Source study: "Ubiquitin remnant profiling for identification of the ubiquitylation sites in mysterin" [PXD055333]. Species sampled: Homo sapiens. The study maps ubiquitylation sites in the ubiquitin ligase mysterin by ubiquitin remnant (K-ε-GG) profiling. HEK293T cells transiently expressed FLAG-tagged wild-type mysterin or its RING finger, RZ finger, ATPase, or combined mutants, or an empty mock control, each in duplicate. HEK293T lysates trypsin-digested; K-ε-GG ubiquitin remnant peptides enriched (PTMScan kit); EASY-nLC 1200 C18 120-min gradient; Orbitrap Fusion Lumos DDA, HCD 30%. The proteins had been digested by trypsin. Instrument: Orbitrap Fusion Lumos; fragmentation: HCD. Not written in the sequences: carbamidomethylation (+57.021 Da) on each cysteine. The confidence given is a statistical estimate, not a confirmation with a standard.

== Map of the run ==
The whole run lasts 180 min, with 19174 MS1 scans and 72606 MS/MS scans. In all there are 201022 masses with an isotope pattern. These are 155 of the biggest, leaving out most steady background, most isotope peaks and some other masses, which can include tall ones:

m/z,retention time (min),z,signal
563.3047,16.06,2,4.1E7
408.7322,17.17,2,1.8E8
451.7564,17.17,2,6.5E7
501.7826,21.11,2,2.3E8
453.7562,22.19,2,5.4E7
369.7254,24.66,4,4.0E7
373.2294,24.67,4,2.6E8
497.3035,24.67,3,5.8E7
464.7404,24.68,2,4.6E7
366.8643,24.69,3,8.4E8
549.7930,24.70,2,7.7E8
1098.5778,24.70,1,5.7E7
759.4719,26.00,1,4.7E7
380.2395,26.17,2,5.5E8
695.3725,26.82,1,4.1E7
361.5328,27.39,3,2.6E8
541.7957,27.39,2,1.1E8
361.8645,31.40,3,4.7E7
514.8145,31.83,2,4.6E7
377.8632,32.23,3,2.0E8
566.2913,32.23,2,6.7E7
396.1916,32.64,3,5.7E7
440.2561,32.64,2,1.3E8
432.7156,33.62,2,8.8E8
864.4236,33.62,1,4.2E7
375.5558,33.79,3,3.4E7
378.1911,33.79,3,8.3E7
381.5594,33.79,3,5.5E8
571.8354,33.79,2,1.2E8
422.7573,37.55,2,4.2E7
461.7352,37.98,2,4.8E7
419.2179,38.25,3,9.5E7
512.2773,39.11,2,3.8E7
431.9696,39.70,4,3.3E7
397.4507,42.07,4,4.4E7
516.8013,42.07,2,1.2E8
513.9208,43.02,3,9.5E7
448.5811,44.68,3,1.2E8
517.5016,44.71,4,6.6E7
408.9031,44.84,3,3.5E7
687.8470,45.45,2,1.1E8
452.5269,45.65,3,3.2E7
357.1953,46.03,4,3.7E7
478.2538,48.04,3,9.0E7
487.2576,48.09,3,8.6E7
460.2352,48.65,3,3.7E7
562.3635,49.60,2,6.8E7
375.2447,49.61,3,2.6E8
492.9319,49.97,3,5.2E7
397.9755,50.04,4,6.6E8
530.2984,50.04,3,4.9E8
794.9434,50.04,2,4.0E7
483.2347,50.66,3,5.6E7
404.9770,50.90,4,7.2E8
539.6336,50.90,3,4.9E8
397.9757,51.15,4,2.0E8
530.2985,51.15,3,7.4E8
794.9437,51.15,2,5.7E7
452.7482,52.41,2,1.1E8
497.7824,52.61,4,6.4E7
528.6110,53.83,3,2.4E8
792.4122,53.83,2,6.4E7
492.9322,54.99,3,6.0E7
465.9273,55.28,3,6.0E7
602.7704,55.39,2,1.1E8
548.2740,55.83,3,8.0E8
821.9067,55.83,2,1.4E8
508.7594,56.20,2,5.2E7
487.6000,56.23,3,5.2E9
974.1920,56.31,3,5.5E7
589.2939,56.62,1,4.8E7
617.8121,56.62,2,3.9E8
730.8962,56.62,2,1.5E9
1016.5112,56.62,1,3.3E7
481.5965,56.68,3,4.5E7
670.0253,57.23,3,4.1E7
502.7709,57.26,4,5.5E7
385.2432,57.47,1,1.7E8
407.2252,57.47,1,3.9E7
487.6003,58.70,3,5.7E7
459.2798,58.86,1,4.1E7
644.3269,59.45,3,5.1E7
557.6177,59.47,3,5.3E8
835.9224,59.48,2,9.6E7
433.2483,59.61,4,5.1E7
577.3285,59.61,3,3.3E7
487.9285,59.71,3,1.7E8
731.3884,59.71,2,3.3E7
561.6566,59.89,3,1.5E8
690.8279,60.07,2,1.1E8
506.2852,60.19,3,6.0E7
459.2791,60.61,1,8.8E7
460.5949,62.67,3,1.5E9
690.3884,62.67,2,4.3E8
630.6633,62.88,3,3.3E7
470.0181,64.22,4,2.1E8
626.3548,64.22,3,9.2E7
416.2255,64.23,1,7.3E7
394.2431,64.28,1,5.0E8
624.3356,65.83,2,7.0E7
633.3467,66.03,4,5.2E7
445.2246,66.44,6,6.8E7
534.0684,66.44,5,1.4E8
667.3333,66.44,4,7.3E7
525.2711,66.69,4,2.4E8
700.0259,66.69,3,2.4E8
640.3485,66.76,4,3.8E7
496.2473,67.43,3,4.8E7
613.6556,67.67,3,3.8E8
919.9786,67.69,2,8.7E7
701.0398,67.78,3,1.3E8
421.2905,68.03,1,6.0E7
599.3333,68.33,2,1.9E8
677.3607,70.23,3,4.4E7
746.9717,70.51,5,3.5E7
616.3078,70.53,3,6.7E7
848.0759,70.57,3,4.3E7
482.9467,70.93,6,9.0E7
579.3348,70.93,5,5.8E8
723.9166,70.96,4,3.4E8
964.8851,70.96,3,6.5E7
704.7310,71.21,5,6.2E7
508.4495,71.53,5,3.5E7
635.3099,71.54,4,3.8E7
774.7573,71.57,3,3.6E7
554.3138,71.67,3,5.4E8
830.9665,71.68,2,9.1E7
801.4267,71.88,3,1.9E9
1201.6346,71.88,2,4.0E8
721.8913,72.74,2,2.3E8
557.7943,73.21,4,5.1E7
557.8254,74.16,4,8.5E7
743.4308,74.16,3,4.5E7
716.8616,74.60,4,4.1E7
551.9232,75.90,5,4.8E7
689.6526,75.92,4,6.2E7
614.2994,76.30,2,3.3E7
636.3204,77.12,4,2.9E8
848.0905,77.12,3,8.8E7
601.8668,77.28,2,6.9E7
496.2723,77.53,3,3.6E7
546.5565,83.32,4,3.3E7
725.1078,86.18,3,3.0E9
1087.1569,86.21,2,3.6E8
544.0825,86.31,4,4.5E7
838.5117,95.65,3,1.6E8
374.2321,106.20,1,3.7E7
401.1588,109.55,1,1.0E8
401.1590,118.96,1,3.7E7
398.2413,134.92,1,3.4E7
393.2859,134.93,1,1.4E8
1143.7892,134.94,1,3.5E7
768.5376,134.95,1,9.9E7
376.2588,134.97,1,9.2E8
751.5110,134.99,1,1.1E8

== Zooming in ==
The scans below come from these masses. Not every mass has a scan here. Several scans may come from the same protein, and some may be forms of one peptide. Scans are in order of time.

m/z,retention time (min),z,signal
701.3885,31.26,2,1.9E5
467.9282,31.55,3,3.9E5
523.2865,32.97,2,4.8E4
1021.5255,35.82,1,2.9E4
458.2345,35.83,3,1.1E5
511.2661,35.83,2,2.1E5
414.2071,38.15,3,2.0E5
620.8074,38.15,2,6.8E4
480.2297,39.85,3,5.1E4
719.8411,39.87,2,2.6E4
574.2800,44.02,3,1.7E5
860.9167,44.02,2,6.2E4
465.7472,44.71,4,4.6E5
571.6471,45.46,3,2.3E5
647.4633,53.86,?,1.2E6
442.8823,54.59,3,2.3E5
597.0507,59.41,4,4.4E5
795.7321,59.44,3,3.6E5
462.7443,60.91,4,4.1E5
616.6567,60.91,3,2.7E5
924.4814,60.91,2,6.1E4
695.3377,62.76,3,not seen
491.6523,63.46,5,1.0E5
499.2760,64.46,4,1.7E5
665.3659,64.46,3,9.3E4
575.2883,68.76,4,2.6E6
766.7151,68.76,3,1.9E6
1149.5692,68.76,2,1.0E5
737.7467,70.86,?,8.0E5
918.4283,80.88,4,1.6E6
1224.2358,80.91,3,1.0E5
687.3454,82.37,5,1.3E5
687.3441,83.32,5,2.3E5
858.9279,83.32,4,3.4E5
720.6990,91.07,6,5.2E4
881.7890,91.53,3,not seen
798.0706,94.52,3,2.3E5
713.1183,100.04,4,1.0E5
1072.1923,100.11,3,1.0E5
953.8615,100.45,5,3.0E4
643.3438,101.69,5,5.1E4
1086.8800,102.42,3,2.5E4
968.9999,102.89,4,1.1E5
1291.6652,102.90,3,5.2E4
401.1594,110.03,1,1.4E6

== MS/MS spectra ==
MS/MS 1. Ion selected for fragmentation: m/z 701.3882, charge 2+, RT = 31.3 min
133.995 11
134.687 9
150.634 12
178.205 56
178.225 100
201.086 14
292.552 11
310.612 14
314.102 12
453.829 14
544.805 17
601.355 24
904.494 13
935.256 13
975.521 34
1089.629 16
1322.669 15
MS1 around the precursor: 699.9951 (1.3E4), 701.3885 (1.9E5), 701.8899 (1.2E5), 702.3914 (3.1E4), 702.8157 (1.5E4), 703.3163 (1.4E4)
First choice: AEIIADKQSGK[+114.0429]K (0.45) or AEIIADK[+114.0429]QSGKK (0.25) or AEIIADKQSGKK[+114.0429] (0.20)
Protein: Heterogeneous nuclear ribonucleoprotein A0 (HNRNPA0, Q13151)
Ions assigned (first sequence):
- b2, 201.086
- y9^2+, 544.805
- y10^2+, 601.355
- y7, 904.494
- y8, 975.521

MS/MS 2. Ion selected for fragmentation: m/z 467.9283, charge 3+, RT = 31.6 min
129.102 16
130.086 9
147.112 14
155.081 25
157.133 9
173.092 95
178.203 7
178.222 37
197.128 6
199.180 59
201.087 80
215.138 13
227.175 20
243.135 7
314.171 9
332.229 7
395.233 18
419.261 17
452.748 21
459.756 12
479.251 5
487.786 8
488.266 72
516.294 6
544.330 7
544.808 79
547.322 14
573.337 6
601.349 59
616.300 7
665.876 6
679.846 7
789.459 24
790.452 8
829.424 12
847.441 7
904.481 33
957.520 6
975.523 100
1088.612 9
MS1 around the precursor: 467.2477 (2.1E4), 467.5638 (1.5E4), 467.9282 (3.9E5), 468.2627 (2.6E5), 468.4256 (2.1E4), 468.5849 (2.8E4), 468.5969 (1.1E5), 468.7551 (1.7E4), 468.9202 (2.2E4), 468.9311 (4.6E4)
First choice: AEIIADK[+114.0429]QSGKK (0.99)
Protein: Heterogeneous nuclear ribonucleoprotein A0 (HNRNPA0, Q13151)
Ions assigned:
- y1-18, 129.102
- y1-17, 130.086
- y1, 147.112
- a2, 173.092
- internal II-28, 199.180
- b2, 201.087
- internal EI-28, 215.138
- internal II, 227.175
- internal EI, 243.135
- b3, 314.171
- y3, 332.229
- y6^2+, 395.233
- y4, 419.261
- y7^2+, 452.748
- y8^2+, 488.266
- y9^2+, 544.808
- y5, 547.322
- y10^2+, 601.349
- y11^2+, 665.876
- y6, 789.459
- y7, 904.481
- y8-18, 957.520
- y8, 975.523
- y9, 1088.612

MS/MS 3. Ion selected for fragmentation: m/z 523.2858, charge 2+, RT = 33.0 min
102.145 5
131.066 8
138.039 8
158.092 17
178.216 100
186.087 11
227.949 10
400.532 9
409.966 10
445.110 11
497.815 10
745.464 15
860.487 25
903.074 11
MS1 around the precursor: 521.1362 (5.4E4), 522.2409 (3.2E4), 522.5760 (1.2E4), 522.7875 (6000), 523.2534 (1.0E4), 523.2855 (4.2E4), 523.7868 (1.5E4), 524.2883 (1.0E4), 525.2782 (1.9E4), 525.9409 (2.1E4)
First choice: NADGK[+114.0429]LSVK (0.65) or NADGKLSVK[+114.0429] (0.10)
Protein: Costars family protein ABRACL (ABRACL, Q9P1F3), if the peptide is right
Ions assigned (first sequence):
- a2, 158.092
- b2, 186.087
- y6, 745.464
- y7, 860.487

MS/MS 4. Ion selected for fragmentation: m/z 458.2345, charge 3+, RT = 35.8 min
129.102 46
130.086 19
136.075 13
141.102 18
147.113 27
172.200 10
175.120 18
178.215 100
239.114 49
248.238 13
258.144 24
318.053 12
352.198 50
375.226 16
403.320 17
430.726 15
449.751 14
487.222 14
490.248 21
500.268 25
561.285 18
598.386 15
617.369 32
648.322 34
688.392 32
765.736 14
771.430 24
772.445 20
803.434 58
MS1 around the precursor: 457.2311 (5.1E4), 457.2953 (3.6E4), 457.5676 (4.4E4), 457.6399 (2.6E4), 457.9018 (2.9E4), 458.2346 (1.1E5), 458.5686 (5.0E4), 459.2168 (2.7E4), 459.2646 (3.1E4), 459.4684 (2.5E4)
First choice: THIMK[+114.0429]SADVEK (0.99)
Protein: TIP41-like protein (TIPRL, O75663)
Ions assigned:
- y1-18, 129.102
- y1-17, 130.086
- y1, 147.113
- b2, 239.114
- y2-18, 258.144
- b3, 352.198
- y3, 375.226
- y4, 490.248
- y5, 561.285
- y6, 648.322

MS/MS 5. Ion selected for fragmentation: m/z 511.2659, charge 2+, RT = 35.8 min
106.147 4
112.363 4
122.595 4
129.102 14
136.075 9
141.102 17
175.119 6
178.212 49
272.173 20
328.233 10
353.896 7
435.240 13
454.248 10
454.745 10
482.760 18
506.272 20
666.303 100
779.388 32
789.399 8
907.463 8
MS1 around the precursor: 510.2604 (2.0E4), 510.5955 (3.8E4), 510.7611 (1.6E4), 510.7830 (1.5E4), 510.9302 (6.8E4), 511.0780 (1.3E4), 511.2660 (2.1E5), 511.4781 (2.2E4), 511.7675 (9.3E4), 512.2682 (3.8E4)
First choice: K[+114.0429]LCAYPR (0.99)
Protein: Testis-expressed protein 264 (TEX264, Q9Y6I9)
Ions assigned:
- Imm-Y, 136.075
- y1, 175.119
- y2, 272.173
- a2, 328.233
- y3, 435.240
- y4, 506.272
- y5, 666.303
- y6, 779.388

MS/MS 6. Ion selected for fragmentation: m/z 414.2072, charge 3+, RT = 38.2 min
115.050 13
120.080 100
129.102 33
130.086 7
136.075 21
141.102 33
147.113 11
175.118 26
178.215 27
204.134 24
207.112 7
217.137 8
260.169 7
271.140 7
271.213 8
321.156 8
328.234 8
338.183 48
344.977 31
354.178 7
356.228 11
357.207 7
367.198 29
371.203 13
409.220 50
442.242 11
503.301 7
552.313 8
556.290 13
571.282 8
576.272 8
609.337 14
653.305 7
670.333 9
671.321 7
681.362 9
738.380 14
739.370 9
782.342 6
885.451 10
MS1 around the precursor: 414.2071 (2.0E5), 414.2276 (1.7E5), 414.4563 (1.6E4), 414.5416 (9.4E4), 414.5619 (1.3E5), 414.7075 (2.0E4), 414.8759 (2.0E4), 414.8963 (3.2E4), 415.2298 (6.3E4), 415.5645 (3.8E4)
First choice: K[+114.0429]QAENFAYR (0.99)
Protein: E3 ubiquitin-protein ligase SIAH2 (SIAH2, O43255) (or a close relative)
Ions assigned:
- Imm-F, 120.080
- Imm-Y, 136.075
- y1, 175.118
- y2-17, 321.156
- y2, 338.183
- b2-17, 354.178
- b2, 371.203
- y3, 409.220
- b3, 442.242
- y4, 556.290
- b4, 571.282
- y5-17, 653.305
- y5, 670.333
- y6-17, 782.342

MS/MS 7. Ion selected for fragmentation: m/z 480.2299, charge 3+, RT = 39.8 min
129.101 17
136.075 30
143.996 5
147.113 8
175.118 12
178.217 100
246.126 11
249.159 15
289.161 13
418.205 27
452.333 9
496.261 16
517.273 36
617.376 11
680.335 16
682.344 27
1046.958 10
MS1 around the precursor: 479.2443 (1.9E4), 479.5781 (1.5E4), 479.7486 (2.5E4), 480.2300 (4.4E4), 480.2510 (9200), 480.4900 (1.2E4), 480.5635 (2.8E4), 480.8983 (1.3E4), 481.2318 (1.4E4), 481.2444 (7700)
First choice: CLK[+114.0429]NEYVENR (0.99)
Protein: COX assembly mitochondrial protein 2 homolog (CMC2, Q9NRP2)
Ions assigned:
- Imm-Y, 136.075
- y1, 175.118
- a2, 246.126
- y2, 289.161
- y3, 418.205
- y4, 517.273
- y5, 680.335

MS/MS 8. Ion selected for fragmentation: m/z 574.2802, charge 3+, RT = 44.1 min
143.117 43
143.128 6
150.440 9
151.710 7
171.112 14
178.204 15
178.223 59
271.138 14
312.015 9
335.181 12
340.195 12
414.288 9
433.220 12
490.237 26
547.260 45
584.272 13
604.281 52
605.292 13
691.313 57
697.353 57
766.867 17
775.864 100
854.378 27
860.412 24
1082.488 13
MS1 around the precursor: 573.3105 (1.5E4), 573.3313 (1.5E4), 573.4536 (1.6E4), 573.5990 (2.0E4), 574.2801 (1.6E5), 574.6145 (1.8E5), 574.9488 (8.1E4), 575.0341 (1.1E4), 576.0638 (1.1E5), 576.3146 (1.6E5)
First choice: AVPK[+114.0429]EDIYSGGGGGGSR (0.99)
Protein: Heterogeneous nuclear ribonucleoprotein A0 (HNRNPA0, Q13151)
Ions assigned:
- a2, 143.117
- b2, 171.112
- y5, 433.220
- y6, 490.237
- y7, 547.260
- internal PK[+114.0429]ED, 584.272
- y8, 604.281
- y9, 691.313
- internal PK[+114.0429]EDI, 697.353
- y15^2+, 775.864
- y10, 854.378
- internal PK[+114.0429]EDIY, 860.412
- y12, 1082.488

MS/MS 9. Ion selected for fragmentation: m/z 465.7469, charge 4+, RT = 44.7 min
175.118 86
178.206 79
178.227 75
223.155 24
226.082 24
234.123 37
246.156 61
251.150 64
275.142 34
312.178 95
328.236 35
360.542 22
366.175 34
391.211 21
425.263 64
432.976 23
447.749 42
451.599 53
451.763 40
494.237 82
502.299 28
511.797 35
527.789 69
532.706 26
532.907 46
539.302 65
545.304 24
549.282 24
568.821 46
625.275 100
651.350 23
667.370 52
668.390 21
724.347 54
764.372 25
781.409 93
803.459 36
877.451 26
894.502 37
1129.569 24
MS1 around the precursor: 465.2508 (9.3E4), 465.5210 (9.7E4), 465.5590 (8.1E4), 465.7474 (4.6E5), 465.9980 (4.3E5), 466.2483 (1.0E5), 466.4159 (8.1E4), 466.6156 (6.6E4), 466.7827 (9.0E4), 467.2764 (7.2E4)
First choice: LHDQMVK[+114.0429]INQNLHR (0.99)
Protein: Ubiquitin conjugation factor E4 A (UBE4A, Q14139)
Ions assigned:
- y1, 175.118
- a2, 223.155
- b2, 251.150
- y2, 312.178
- b3, 366.175
- y6^2+, 391.211
- y3, 425.263
- y7^2+, 447.749
- b4, 494.237
- y4, 539.302
- y8^2+, 568.821
- b5, 625.275
- y5, 667.370
- b6, 724.347
- y6-17, 764.372
- y6, 781.409
- y7-17, 877.451
- y7, 894.502

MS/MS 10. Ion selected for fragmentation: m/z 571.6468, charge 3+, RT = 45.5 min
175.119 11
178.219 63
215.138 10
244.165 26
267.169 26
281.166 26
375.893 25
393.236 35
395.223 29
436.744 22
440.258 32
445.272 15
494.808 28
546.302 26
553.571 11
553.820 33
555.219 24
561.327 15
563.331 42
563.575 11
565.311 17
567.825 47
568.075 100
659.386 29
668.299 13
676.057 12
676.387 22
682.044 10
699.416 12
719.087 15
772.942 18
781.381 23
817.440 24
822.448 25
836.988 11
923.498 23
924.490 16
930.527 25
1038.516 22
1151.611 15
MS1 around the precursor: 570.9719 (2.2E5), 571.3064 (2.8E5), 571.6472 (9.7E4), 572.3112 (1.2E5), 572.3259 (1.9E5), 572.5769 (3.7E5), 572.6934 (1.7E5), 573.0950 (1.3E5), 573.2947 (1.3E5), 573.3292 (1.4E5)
First choice: RVHPALDTYIK[+114.0429]ER selected as M+1 (0.99)
Protein: Testis-expressed protein 264 (TEX264, Q9Y6I9)
Ions assigned:
- y1, 175.119
- b5^2+, 281.166
- b3, 393.236
- b7^2+, 395.223
- b8-18^2+, 436.744
- y3, 546.302
- b5, 561.327
- p-18^3+, 565.311
- y4, 659.386
- y5, 822.448
- y6, 923.498
- y7, 1038.516
- y8, 1151.611

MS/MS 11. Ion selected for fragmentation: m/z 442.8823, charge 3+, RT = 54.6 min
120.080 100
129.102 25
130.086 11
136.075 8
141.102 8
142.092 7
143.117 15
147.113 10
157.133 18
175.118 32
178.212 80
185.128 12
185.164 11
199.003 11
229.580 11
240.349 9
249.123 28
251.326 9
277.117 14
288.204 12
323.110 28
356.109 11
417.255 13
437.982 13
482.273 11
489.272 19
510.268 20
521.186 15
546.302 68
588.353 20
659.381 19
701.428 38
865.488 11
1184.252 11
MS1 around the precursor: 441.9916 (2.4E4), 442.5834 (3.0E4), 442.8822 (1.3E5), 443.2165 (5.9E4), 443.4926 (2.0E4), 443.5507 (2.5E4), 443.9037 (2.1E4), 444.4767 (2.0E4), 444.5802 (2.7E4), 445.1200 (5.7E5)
First choice: FEEDFIEK[+114.0429]R (0.95)
Protein: Sorting nexin-33 (SNX33, Q8WV41)
Ions assigned:
- Imm-F, 120.080
- y1, 175.118
- a2, 249.123
- b2, 277.117
- y2, 417.255
- b4, 521.186
- y3, 546.302
- y4, 659.381

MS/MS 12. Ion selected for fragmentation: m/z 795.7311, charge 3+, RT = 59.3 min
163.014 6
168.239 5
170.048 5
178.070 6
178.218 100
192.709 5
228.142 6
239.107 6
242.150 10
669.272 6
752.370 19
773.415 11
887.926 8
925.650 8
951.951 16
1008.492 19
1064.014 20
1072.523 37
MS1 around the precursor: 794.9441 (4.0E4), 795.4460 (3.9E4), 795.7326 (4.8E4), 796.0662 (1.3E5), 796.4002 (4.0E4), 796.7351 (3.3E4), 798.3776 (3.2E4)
First choice: IQQIEK[+114.0429]DRGEWDSLTPEAR (0.60)
Protein: Ubiquitin conjugation factor E4 A (UBE4A, Q14139), if the peptide is right
Ions assigned:
- b2, 242.150
- y7, 773.415
- y15^2+, 951.951
- y16^2+, 1008.492
- y17-17^2+, 1064.014
- y17^2+, 1072.523

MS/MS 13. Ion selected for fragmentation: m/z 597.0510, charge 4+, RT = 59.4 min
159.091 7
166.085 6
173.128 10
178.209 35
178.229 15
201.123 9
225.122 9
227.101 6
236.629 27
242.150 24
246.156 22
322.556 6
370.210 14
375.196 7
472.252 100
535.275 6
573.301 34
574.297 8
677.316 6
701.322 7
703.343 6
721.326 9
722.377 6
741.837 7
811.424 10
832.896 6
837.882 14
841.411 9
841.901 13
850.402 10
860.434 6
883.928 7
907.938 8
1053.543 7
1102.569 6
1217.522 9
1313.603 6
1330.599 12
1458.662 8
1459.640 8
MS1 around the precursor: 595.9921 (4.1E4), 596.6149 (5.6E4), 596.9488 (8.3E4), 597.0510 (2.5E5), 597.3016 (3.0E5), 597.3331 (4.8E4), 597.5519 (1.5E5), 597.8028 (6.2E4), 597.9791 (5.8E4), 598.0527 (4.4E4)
First choice: IQQIEK[+114.0429]DRGEWDSLTPEAR (0.90)
Protein: Ubiquitin conjugation factor E4 A (UBE4A, Q14139)
Ions assigned:
- Imm-W, 159.091
- internal SL-28, 173.128
- internal SL, 201.123
- b2-17, 225.122
- internal PE, 227.101
- y4^2+, 236.629
- b2, 242.150
- y2, 246.156
- b3, 370.210
- y3, 375.196
- y4, 472.252
- y5, 573.301
- b13-18^2+, 841.411
- b13-17^2+, 841.901
- b13^2+, 850.402

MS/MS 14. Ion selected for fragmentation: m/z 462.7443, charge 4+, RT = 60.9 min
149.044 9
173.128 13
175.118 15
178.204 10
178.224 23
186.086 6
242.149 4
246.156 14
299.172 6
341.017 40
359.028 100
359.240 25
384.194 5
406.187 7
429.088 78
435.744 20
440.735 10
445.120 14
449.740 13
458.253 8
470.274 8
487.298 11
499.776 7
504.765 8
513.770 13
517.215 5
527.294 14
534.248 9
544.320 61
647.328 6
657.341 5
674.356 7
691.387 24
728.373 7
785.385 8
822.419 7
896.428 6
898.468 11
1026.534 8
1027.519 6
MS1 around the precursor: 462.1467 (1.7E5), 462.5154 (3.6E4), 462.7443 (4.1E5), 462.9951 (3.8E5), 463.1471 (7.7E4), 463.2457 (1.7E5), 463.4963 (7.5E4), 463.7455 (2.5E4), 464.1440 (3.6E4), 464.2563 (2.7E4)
First choice: REK[+114.0429]EAGLQMFGQLAR (0.99)
Protein: Ubiquitin conjugation factor E4 A (UBE4A, Q14139)
Ions assigned:
- y1, 175.118
- internal GQ, 186.086
- internal LQ, 242.149
- y2, 246.156
- internal GLQ, 299.172
- y3, 359.240
- b6-18^2+, 384.194
- b7-18^2+, 440.735
- b7^2+, 449.740
- y4-17, 470.274
- y4, 487.298
- b8-18^2+, 504.765
- b8^2+, 513.770
- y5-17, 527.294
- y5, 544.320
- y6-17, 674.356
- y6, 691.387
- b5, 728.373
- b6, 785.385
- y7, 822.419
- b7, 898.468
- b8, 1026.534

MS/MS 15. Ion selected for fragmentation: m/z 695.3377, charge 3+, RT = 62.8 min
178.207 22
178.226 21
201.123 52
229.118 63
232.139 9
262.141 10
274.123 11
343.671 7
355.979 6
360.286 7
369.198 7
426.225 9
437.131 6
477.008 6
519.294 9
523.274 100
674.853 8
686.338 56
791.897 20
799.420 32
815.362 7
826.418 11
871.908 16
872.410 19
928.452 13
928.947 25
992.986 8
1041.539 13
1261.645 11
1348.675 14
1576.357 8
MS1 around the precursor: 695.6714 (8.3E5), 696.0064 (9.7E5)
First choice: VELCSFSGYK[+114.0429]IYPGHGR (0.99)
Protein: Large ribosomal subunit protein eL24 (RPL24, P83731)
Ions assigned:
- a2, 201.123
- b2, 229.118
- y2, 232.139
- y5^2+, 262.141
- internal LC, 274.123
- y6^2+, 343.671
- y3, 369.198
- y4, 426.225
- internal YK[+114.0429]I, 519.294
- y5, 523.274
- y11^2+, 674.853
- y6, 686.338
- y13^2+, 791.897
- y7, 799.420
- y14^2+, 871.908
- y14^2+ iso1, 872.410
- y15^2+, 928.452
- y15^2+ iso1, 928.947
- y16^2+, 992.986
- y10, 1261.645
- y11, 1348.675

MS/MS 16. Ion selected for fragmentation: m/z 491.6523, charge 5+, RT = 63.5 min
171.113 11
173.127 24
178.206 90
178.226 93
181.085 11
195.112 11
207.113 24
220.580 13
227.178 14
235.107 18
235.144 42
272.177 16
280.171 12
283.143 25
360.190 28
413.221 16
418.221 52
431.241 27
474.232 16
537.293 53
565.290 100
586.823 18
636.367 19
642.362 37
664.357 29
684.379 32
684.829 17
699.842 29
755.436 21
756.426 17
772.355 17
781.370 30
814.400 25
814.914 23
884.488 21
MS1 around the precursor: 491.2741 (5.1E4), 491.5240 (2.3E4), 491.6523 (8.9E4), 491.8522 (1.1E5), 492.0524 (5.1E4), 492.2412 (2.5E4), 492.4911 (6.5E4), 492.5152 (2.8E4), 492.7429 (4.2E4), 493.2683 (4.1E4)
First choice: RGFGFVYFQNHDAADKAAVVK[+114.0429] (0.50) or RGFGFVYFQNHDAADK[+114.0429]AAVVK (0.10)
Protein: Heterogeneous nuclear ribonucleoprotein A0 (HNRNPA0, Q13151), if the peptide is right
Ions assigned (first sequence):
- b5^2+, 283.143
- b4, 418.221
- a5, 537.293
- b5, 565.290
- a6, 636.367
- b6, 664.357
- y14^2+, 814.400

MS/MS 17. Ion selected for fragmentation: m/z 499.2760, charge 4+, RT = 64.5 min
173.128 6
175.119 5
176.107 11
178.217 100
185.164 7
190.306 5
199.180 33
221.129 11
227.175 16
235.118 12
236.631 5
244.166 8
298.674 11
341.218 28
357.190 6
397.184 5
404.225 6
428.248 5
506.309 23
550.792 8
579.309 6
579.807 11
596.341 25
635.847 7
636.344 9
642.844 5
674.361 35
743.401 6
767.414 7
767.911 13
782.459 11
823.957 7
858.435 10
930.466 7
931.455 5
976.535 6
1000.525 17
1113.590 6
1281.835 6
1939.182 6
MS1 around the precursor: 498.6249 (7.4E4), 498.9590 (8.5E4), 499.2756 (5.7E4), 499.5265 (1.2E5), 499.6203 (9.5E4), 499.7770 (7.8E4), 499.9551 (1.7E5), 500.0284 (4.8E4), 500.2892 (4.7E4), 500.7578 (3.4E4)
First choice: FTVISVPHLPEK[+114.0429]QATGR (0.90)
Protein: Sorting nexin-33 (SNX33, Q8WV41)
Ions assigned:
- y1, 175.119
- a2, 221.129
- y4, 404.225
- y11^2+, 674.361
- y13^2+, 767.414
- y13^2+ iso1, 767.911
- y14^2+, 823.957
- y8, 1000.525
- y9, 1113.590

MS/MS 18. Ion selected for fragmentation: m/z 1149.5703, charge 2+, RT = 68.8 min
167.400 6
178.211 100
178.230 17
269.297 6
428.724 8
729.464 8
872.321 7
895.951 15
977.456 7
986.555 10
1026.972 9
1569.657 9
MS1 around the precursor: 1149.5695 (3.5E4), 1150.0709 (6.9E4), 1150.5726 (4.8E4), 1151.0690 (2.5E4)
First choice: GFGFVYFQNHDAADK[+114.0429]AAVVK (0.85)
Protein: Heterogeneous nuclear ribonucleoprotein A0 (HNRNPA0, Q13151)
Ions assigned:
- y6, 729.464
- y15^2+, 895.951
- b17^2+, 977.456
- y9, 986.555
- b18^2+, 1026.972
- b14, 1569.657

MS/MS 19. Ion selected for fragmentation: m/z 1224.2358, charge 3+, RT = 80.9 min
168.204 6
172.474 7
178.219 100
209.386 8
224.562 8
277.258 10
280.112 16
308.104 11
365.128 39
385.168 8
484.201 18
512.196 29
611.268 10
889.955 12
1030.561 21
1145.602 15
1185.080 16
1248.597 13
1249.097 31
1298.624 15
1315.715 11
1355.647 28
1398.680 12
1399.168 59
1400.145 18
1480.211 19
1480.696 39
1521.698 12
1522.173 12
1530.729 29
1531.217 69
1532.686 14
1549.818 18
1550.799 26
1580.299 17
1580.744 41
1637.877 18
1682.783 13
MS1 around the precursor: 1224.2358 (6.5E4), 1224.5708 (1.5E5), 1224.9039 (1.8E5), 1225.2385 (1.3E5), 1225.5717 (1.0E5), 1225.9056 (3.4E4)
First choice: CFGFVTYSNVEEADAAMAASPHAVDGNTVELK[+114.0429]R (0.90)
Protein: Heterogeneous nuclear ribonucleoprotein A0 (HNRNPA0, Q13151)
Ions assigned:
- a2, 280.112
- b2, 308.104
- b3, 365.128
- a4, 484.201
- b4, 512.196
- b5, 611.268
- y16^2+, 889.955
- y8, 1030.561
- y9, 1145.602
- y23^2+, 1248.597
- y23^2+ iso1, 1249.097
- y11, 1315.715
- y26^2+, 1398.680
- y27^2+, 1480.211
- y28-18^2+, 1521.698
- y28^2+, 1530.729
- y13, 1549.818

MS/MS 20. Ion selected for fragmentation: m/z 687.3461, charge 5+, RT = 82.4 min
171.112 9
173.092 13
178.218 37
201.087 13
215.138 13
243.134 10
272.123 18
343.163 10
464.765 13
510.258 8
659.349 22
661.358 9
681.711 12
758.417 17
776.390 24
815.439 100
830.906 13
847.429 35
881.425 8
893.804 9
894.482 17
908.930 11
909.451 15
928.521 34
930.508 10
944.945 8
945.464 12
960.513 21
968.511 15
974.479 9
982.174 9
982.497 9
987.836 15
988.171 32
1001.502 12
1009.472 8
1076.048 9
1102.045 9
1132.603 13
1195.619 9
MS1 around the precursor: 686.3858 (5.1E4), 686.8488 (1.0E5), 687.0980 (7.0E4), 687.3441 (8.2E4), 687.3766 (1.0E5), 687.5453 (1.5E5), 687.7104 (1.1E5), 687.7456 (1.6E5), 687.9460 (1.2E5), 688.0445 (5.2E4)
First choice: GDVAEGDLIEHFSQFGTVEKAEIIADK[+114.0429]QSGK (0.70) or GDVAEGDLIEHFSQFGTVEKAEIIADKQSGK[+114.0429] (0.20)
Protein: Heterogeneous nuclear ribonucleoprotein A0 (HNRNPA0, Q13151)
Ions assigned (first sequence):
- b3, 272.123
- b4, 343.163
- y5, 661.358
- y6, 776.390
- y14^2+, 815.439
- y7, 847.429
- y16^2+, 894.482
- y8, 960.513
- y26^3+, 987.836
- y26^3+ iso1, 988.171

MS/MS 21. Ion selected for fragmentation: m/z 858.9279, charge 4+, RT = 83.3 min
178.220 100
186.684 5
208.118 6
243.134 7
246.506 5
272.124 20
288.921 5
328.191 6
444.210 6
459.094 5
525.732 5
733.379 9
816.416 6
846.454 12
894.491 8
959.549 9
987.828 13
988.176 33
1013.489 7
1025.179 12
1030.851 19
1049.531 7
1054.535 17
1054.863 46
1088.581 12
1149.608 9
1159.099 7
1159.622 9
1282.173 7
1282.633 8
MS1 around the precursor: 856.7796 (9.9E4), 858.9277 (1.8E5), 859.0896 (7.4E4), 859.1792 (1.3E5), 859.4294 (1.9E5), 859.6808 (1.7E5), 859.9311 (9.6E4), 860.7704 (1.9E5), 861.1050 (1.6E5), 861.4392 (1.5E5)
First choice: GDVAEGDLIEHFSQFGTVEK[+114.0429]AEIIADKQSGK (0.90)
Protein: Heterogeneous nuclear ribonucleoprotein A0 (HNRNPA0, Q13151)
Ions assigned:
- b3, 272.124
- y7, 733.379
- y8, 846.454
- y16^2+, 894.491
- y9, 959.549
- y26^3+, 987.828
- y27^3+, 1030.851
- y28^3+, 1054.535
- y28^3+ iso1, 1054.863
- y10, 1088.581
- y11, 1159.622

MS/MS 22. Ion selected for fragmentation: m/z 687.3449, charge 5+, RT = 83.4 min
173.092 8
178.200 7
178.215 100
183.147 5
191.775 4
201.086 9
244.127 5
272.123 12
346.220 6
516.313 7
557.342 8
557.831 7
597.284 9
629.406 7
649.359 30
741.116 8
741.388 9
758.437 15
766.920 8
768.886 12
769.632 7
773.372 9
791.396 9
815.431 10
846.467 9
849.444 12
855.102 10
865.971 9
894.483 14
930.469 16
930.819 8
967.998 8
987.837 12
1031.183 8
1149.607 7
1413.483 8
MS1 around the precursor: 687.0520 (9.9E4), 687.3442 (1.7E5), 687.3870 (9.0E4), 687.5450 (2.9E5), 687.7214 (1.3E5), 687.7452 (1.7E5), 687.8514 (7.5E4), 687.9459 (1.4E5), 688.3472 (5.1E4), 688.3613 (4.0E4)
The same neutral mass as scan 21, at another charge and at about the same time. Shared peaks include that scan's b3, y8, y16^2+ and y26^3+.
First choice: GDVAEGDLIEHFSQFGTVEK[+114.0429]AEIIADKQSGK (0.80) or GDVAEGDLIEHFSQFGTVEKAEIIADK[+114.0429]QSGK (0.05)
Protein: Heterogeneous nuclear ribonucleoprotein A0 (HNRNPA0, Q13151)
Ions assigned (first sequence):
- a3, 244.127
- b3, 272.123
- y14^2+, 815.431
- y8, 846.467
- y22^3+, 855.102
- y15^2+, 865.971
- y16^2+, 894.483
- y24^3+, 930.469
- y17^2+, 967.998
- y26^3+, 987.837

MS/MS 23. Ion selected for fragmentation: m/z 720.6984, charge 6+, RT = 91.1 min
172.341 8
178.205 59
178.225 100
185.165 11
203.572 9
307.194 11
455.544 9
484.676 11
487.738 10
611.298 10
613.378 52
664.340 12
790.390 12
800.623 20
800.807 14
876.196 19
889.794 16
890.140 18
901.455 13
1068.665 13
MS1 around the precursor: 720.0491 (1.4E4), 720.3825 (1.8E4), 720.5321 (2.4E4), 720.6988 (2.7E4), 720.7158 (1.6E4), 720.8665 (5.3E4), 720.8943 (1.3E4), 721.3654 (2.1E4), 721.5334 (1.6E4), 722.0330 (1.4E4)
First choice: unknown

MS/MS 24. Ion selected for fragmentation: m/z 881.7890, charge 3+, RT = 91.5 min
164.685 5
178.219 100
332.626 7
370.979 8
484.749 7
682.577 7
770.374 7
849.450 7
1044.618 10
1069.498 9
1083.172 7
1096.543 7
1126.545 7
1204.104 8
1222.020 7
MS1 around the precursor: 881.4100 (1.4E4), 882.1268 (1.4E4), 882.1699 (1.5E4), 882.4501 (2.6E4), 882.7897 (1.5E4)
First choice: SASYK[+114.0429]VVPVSLSELYLLQCNMK (0.55)
Protein: Protein TANC1 (TANC1, Q9C0D5), if the peptide is right
Ions assigned:
- b7, 849.450
- y8, 1069.498

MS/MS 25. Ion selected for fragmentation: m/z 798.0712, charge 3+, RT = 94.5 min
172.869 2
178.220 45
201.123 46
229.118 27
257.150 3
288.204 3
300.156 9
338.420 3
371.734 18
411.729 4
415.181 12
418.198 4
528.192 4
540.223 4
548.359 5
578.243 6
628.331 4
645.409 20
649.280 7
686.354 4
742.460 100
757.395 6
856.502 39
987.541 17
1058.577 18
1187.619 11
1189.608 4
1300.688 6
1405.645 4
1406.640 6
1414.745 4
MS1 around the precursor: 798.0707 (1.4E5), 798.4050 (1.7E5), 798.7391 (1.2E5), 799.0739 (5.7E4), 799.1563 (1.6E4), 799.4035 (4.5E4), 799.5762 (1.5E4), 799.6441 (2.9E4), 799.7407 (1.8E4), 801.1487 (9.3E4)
First choice: DLADYASK[+114.0429]NLEAMNPPLFLR (0.99)
Protein: Ubiquitin conjugation factor E4 A (UBE4A, Q14139)
Ions assigned:
- a2, 201.123
- b2, 229.118
- y2, 288.204
- b3, 300.156
- y6^2+, 371.734
- b4, 415.181
- y4, 548.359
- b5, 578.243
- y5, 645.409
- b6, 649.280
- y6, 742.460
- y7, 856.502
- y8, 987.541
- y9, 1058.577
- y10, 1187.619
- b12, 1405.645
- b12 iso1, 1406.640
- y12, 1414.745

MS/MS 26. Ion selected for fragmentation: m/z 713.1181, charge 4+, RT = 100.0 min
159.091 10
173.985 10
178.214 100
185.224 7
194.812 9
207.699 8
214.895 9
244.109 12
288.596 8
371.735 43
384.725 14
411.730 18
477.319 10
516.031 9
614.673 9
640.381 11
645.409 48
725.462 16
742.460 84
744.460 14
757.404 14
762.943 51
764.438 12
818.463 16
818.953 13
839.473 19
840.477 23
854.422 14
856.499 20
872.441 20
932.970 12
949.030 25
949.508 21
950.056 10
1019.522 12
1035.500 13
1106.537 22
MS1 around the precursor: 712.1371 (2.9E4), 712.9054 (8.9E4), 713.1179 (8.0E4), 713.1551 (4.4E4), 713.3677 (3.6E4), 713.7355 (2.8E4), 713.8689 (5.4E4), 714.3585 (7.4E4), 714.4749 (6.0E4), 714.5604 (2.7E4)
Compared with scan 25, the neutral mass is about 457.25 Da heavier. Shared peaks include scan 25's y5, y6, y6^2+ and y7. Moved by the same mass: scan 25's b3 to 757.404 (b7 here), b4 to 872.441 (b8 here), b5 to 1035.500 (b9 here), b6 to 1106.537 (b10 here).
First choice: ESIKDLADYASK[+114.0429]NLEAMNPPLFLR (0.90)
Protein: Ubiquitin conjugation factor E4 A (UBE4A, Q14139)
Ions assigned:
- y6^2+, 371.735
- y5, 645.409
- y6, 742.460
- b7, 757.404
- y7-17, 839.473
- b8-18, 854.422
- y7, 856.499
- b8, 872.441
- b9, 1035.500
- b10, 1106.537

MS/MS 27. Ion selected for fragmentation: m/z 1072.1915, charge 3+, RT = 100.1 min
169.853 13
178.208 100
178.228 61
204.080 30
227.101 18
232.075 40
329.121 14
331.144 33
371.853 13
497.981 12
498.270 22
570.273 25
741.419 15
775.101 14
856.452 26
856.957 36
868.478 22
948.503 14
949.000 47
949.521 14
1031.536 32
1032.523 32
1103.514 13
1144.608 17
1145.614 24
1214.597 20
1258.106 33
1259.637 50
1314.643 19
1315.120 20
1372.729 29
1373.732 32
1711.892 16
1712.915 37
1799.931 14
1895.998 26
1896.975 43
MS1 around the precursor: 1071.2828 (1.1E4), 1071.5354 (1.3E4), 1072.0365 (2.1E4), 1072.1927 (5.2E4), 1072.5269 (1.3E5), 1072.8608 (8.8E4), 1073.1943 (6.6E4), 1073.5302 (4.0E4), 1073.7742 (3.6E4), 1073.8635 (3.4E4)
First choice: CAVGSILSEGEESPSPELIDLYQK[+114.0429]FGFK (0.90)
Protein: Testis-expressed protein 264 (TEX264, Q9Y6I9)
Ions assigned:
- a2, 204.080
- b2, 232.075
- b3, 331.144
- y4, 498.270
- b6-18, 570.273
- y13^2+, 856.452
- y13^2+ iso1, 856.957
- y6, 868.478
- y15^2+, 948.503
- y7, 1031.536
- b11, 1103.514
- y8, 1144.608
- y9, 1259.637
- y10, 1372.729
- y10 iso1, 1373.732
- y13, 1711.892
- y15, 1895.998

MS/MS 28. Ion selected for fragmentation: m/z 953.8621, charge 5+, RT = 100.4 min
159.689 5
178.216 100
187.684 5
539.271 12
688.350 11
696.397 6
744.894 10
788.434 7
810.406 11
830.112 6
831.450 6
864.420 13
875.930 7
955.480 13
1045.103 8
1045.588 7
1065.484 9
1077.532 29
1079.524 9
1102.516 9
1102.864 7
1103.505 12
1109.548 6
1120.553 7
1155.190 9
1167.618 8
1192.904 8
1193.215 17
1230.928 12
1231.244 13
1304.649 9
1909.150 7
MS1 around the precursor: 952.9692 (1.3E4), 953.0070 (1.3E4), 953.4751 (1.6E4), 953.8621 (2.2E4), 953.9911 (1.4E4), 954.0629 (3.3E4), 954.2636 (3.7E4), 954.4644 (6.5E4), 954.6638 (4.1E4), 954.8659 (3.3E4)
First choice: SK[+114.0429]TYGNVLVLDGVIQCTERDEFSYQEMIANLPLCSHPNPR (0.60)
Protein: Spermidine synthase (SRM, P19623), if the peptide is right
Ions assigned:
- y9^2+, 539.271
- y12^2+, 688.350
- y13^2+, 744.894
- y14^2+, 810.406
- b7, 864.420
- y9, 1077.532
- y27^3+, 1102.516
- y30^3+, 1192.904
- y11, 1304.649

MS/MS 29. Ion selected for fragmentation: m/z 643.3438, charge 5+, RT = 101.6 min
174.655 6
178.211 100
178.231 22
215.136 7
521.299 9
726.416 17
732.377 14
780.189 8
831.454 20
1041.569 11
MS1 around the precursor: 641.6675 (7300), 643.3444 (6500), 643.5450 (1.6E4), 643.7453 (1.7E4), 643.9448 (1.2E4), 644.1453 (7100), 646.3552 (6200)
First choice: AK[+114.0429]LAEVLEAVMPHLDQTPNPLVSSVFHR (0.60)
Protein: Ubiquitin conjugation factor E4 A (UBE4A, Q14139), if the peptide is right
Ions assigned:
- y9^2+, 521.299
- b6, 726.416
- y6, 732.377
- y7, 831.454
- y9, 1041.569

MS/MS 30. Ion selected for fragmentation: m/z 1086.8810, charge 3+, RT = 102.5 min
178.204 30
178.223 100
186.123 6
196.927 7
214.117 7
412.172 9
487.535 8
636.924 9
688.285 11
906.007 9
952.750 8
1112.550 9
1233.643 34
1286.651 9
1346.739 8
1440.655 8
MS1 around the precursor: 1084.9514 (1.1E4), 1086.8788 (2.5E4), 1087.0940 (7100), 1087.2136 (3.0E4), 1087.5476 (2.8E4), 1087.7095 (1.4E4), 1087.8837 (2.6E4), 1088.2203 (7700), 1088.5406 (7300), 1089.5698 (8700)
First choice: NVEDETPQDLTEESLVLLPFDDLK[+114.0429]ISGK (0.55)
Protein: NF-kappa-B inhibitor epsilon (NFKBIE, O00221), if the peptide is right
Ions assigned:
- a2, 186.123
- b2, 214.117
- b6, 688.285
- y10, 1233.643
- y11, 1346.739

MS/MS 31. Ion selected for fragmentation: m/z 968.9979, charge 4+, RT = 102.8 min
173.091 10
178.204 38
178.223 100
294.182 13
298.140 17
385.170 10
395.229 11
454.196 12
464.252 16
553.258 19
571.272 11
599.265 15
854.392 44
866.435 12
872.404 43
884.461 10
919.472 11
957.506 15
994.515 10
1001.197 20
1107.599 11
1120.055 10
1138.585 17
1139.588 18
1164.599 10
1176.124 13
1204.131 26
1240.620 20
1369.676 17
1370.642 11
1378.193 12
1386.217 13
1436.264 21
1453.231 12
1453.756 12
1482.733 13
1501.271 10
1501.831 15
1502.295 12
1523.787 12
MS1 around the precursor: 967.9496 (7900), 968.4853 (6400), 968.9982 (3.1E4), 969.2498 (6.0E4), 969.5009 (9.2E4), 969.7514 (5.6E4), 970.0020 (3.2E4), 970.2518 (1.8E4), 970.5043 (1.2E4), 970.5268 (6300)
First choice: TAEPAESSVPPVTSIGIDNLGLK[+114.0429]LEENLQETHSAVL (0.90)
Protein: Solute carrier family 35 member F2 (SLC35F2, Q8IXU6)
Ions assigned:
- b2, 173.091
- internal VPP, 294.182
- internal AEP, 298.140
- internal PAES, 385.170
- internal PPVT, 395.229
- a6, 571.272
- b6, 599.265
- b9-18, 854.392
- y8-18, 866.435
- b9, 872.404
- y8, 884.461
- y15^2+, 919.472
- y27^3+, 1001.197
- y21^2+, 1204.131
- y11, 1240.620
- y12, 1369.676
- y13, 1482.733
- y27^2+, 1501.271
- b16, 1523.787

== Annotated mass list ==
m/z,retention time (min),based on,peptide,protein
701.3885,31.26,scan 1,AEIIADKQSGK[+114.0429]K (site uncertain),HNRNPA0
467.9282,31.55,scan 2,AEIIADK[+114.0429]QSGKK,HNRNPA0
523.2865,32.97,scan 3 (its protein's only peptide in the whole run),NADGK[+114.0429]LSVK (uncertain),"ABRACL, if the peptide is right (rests on one peptide)"
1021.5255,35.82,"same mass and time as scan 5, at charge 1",K[+114.0429]LCAYPR,TEX264
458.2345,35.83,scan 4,THIMK[+114.0429]SADVEK,TIPRL
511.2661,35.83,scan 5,K[+114.0429]LCAYPR,TEX264
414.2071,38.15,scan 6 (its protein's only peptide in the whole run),K[+114.0429]QAENFAYR,SIAH2 (or a close relative) (rests on one peptide)
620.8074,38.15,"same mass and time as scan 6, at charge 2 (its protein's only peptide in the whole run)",K[+114.0429]QAENFAYR,SIAH2 (or a close relative) (rests on one peptide)
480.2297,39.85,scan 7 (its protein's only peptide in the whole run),CLK[+114.0429]NEYVENR,CMC2 (rests on one peptide)
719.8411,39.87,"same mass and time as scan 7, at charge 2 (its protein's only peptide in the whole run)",CLK[+114.0429]NEYVENR,CMC2 (rests on one peptide)
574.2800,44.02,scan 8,AVPK[+114.0429]EDIYSGGGGGGSR,HNRNPA0
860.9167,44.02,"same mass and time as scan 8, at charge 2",AVPK[+114.0429]EDIYSGGGGGGSR,HNRNPA0
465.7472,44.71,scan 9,LHDQMVK[+114.0429]INQNLHR,UBE4A
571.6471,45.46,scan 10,RVHPALDTYIK[+114.0429]ER selected as M+1,TEX264
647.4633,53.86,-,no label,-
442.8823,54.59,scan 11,FEEDFIEK[+114.0429]R,SNX33
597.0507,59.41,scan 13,IQQIEK[+114.0429]DRGEWDSLTPEAR,UBE4A
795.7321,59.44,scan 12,IQQIEK[+114.0429]DRGEWDSLTPEAR (uncertain),"UBE4A, if the peptide is right"
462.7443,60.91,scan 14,REK[+114.0429]EAGLQMFGQLAR,UBE4A
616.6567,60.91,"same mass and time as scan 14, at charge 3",REK[+114.0429]EAGLQMFGQLAR,UBE4A
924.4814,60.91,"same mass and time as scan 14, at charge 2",REK[+114.0429]EAGLQMFGQLAR,UBE4A
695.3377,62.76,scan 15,VELCSFSGYK[+114.0429]IYPGHGR,RPL24
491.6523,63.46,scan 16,RGFGFVYFQNHDAADKAAVVK[+114.0429] (only a guess),"HNRNPA0, if the peptide is right"
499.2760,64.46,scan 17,FTVISVPHLPEK[+114.0429]QATGR,SNX33
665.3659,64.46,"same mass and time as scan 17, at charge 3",FTVISVPHLPEK[+114.0429]QATGR,SNX33
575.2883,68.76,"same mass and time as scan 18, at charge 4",GFGFVYFQNHDAADK[+114.0429]AAVVK,HNRNPA0
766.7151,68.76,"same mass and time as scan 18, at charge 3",GFGFVYFQNHDAADK[+114.0429]AAVVK,HNRNPA0
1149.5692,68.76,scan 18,GFGFVYFQNHDAADK[+114.0429]AAVVK,HNRNPA0
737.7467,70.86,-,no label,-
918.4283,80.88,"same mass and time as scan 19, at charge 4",CFGFVTYSNVEEADAAMAASPHAVDGNTVELK[+114.0429]R,HNRNPA0
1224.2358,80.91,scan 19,CFGFVTYSNVEEADAAMAASPHAVDGNTVELK[+114.0429]R,HNRNPA0
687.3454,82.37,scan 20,GDVAEGDLIEHFSQFGTVEKAEIIADK[+114.0429]QSGK (site uncertain),HNRNPA0
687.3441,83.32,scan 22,GDVAEGDLIEHFSQFGTVEK[+114.0429]AEIIADKQSGK (site uncertain),HNRNPA0
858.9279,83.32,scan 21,GDVAEGDLIEHFSQFGTVEK[+114.0429]AEIIADKQSGK,HNRNPA0
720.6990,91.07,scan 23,no label,-
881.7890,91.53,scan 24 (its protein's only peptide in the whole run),SASYK[+114.0429]VVPVSLSELYLLQCNMK (uncertain),"TANC1, if the peptide is right (rests on one peptide)"
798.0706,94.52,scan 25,DLADYASK[+114.0429]NLEAMNPPLFLR,UBE4A
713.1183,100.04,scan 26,ESIKDLADYASK[+114.0429]NLEAMNPPLFLR,UBE4A
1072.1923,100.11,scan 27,CAVGSILSEGEESPSPELIDLYQK[+114.0429]FGFK,TEX264
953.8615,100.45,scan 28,SK[+114.0429]TYGNVLVLDGVIQCTERDEFSYQEMIANLPLCSHPNPR (uncertain),"SRM, if the peptide is right"
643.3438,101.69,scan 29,AK[+114.0429]LAEVLEAVMPHLDQTPNPLVSSVFHR (uncertain),"UBE4A, if the peptide is right"
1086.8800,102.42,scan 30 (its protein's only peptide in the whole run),NVEDETPQDLTEESLVLLPFDDLK[+114.0429]ISGK (uncertain),"NFKBIE, if the peptide is right (rests on one peptide)"
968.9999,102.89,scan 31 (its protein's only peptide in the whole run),TAEPAESSVPPVTSIGIDNLGLK[+114.0429]LEENLQETHSAVL,SLC35F2 (rests on one peptide)
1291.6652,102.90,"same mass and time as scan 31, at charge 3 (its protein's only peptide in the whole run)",TAEPAESSVPPVTSIGIDNLGLK[+114.0429]LEENLQETHSAVL,SLC35F2 (rests on one peptide)
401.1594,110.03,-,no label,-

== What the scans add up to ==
- Scans 1, 2, 8, 18, 19, 20, 21 and 22: 5 peptides of Heterogeneous nuclear ribonucleoprotein A0 (HNRNPA0, Q13151). These scans cover residues 49-81, 107-138, 140-159 and 173-189 of its 305 residues. Scan 16 may belong here too.
- Scans 5, 10 and 27: 3 peptides of Testis-expressed protein 264 (TEX264, Q9Y6I9). These scans cover residues 94-121 and 150-169 of its 313 residues.
- Scans 9, 13, 14, 25 and 26: 5 peptides of Ubiquitin conjugation factor E4 A (UBE4A, Q14139). These scans cover residues 525-538, 763-786 and 811-844 of its 1066 residues. Scans 12 and 29 may belong here too.
- Scans 11 and 17: 2 peptides of Sorting nexin-33 (SNX33, Q8WV41). These scans cover residues 281-306 of its 574 residues.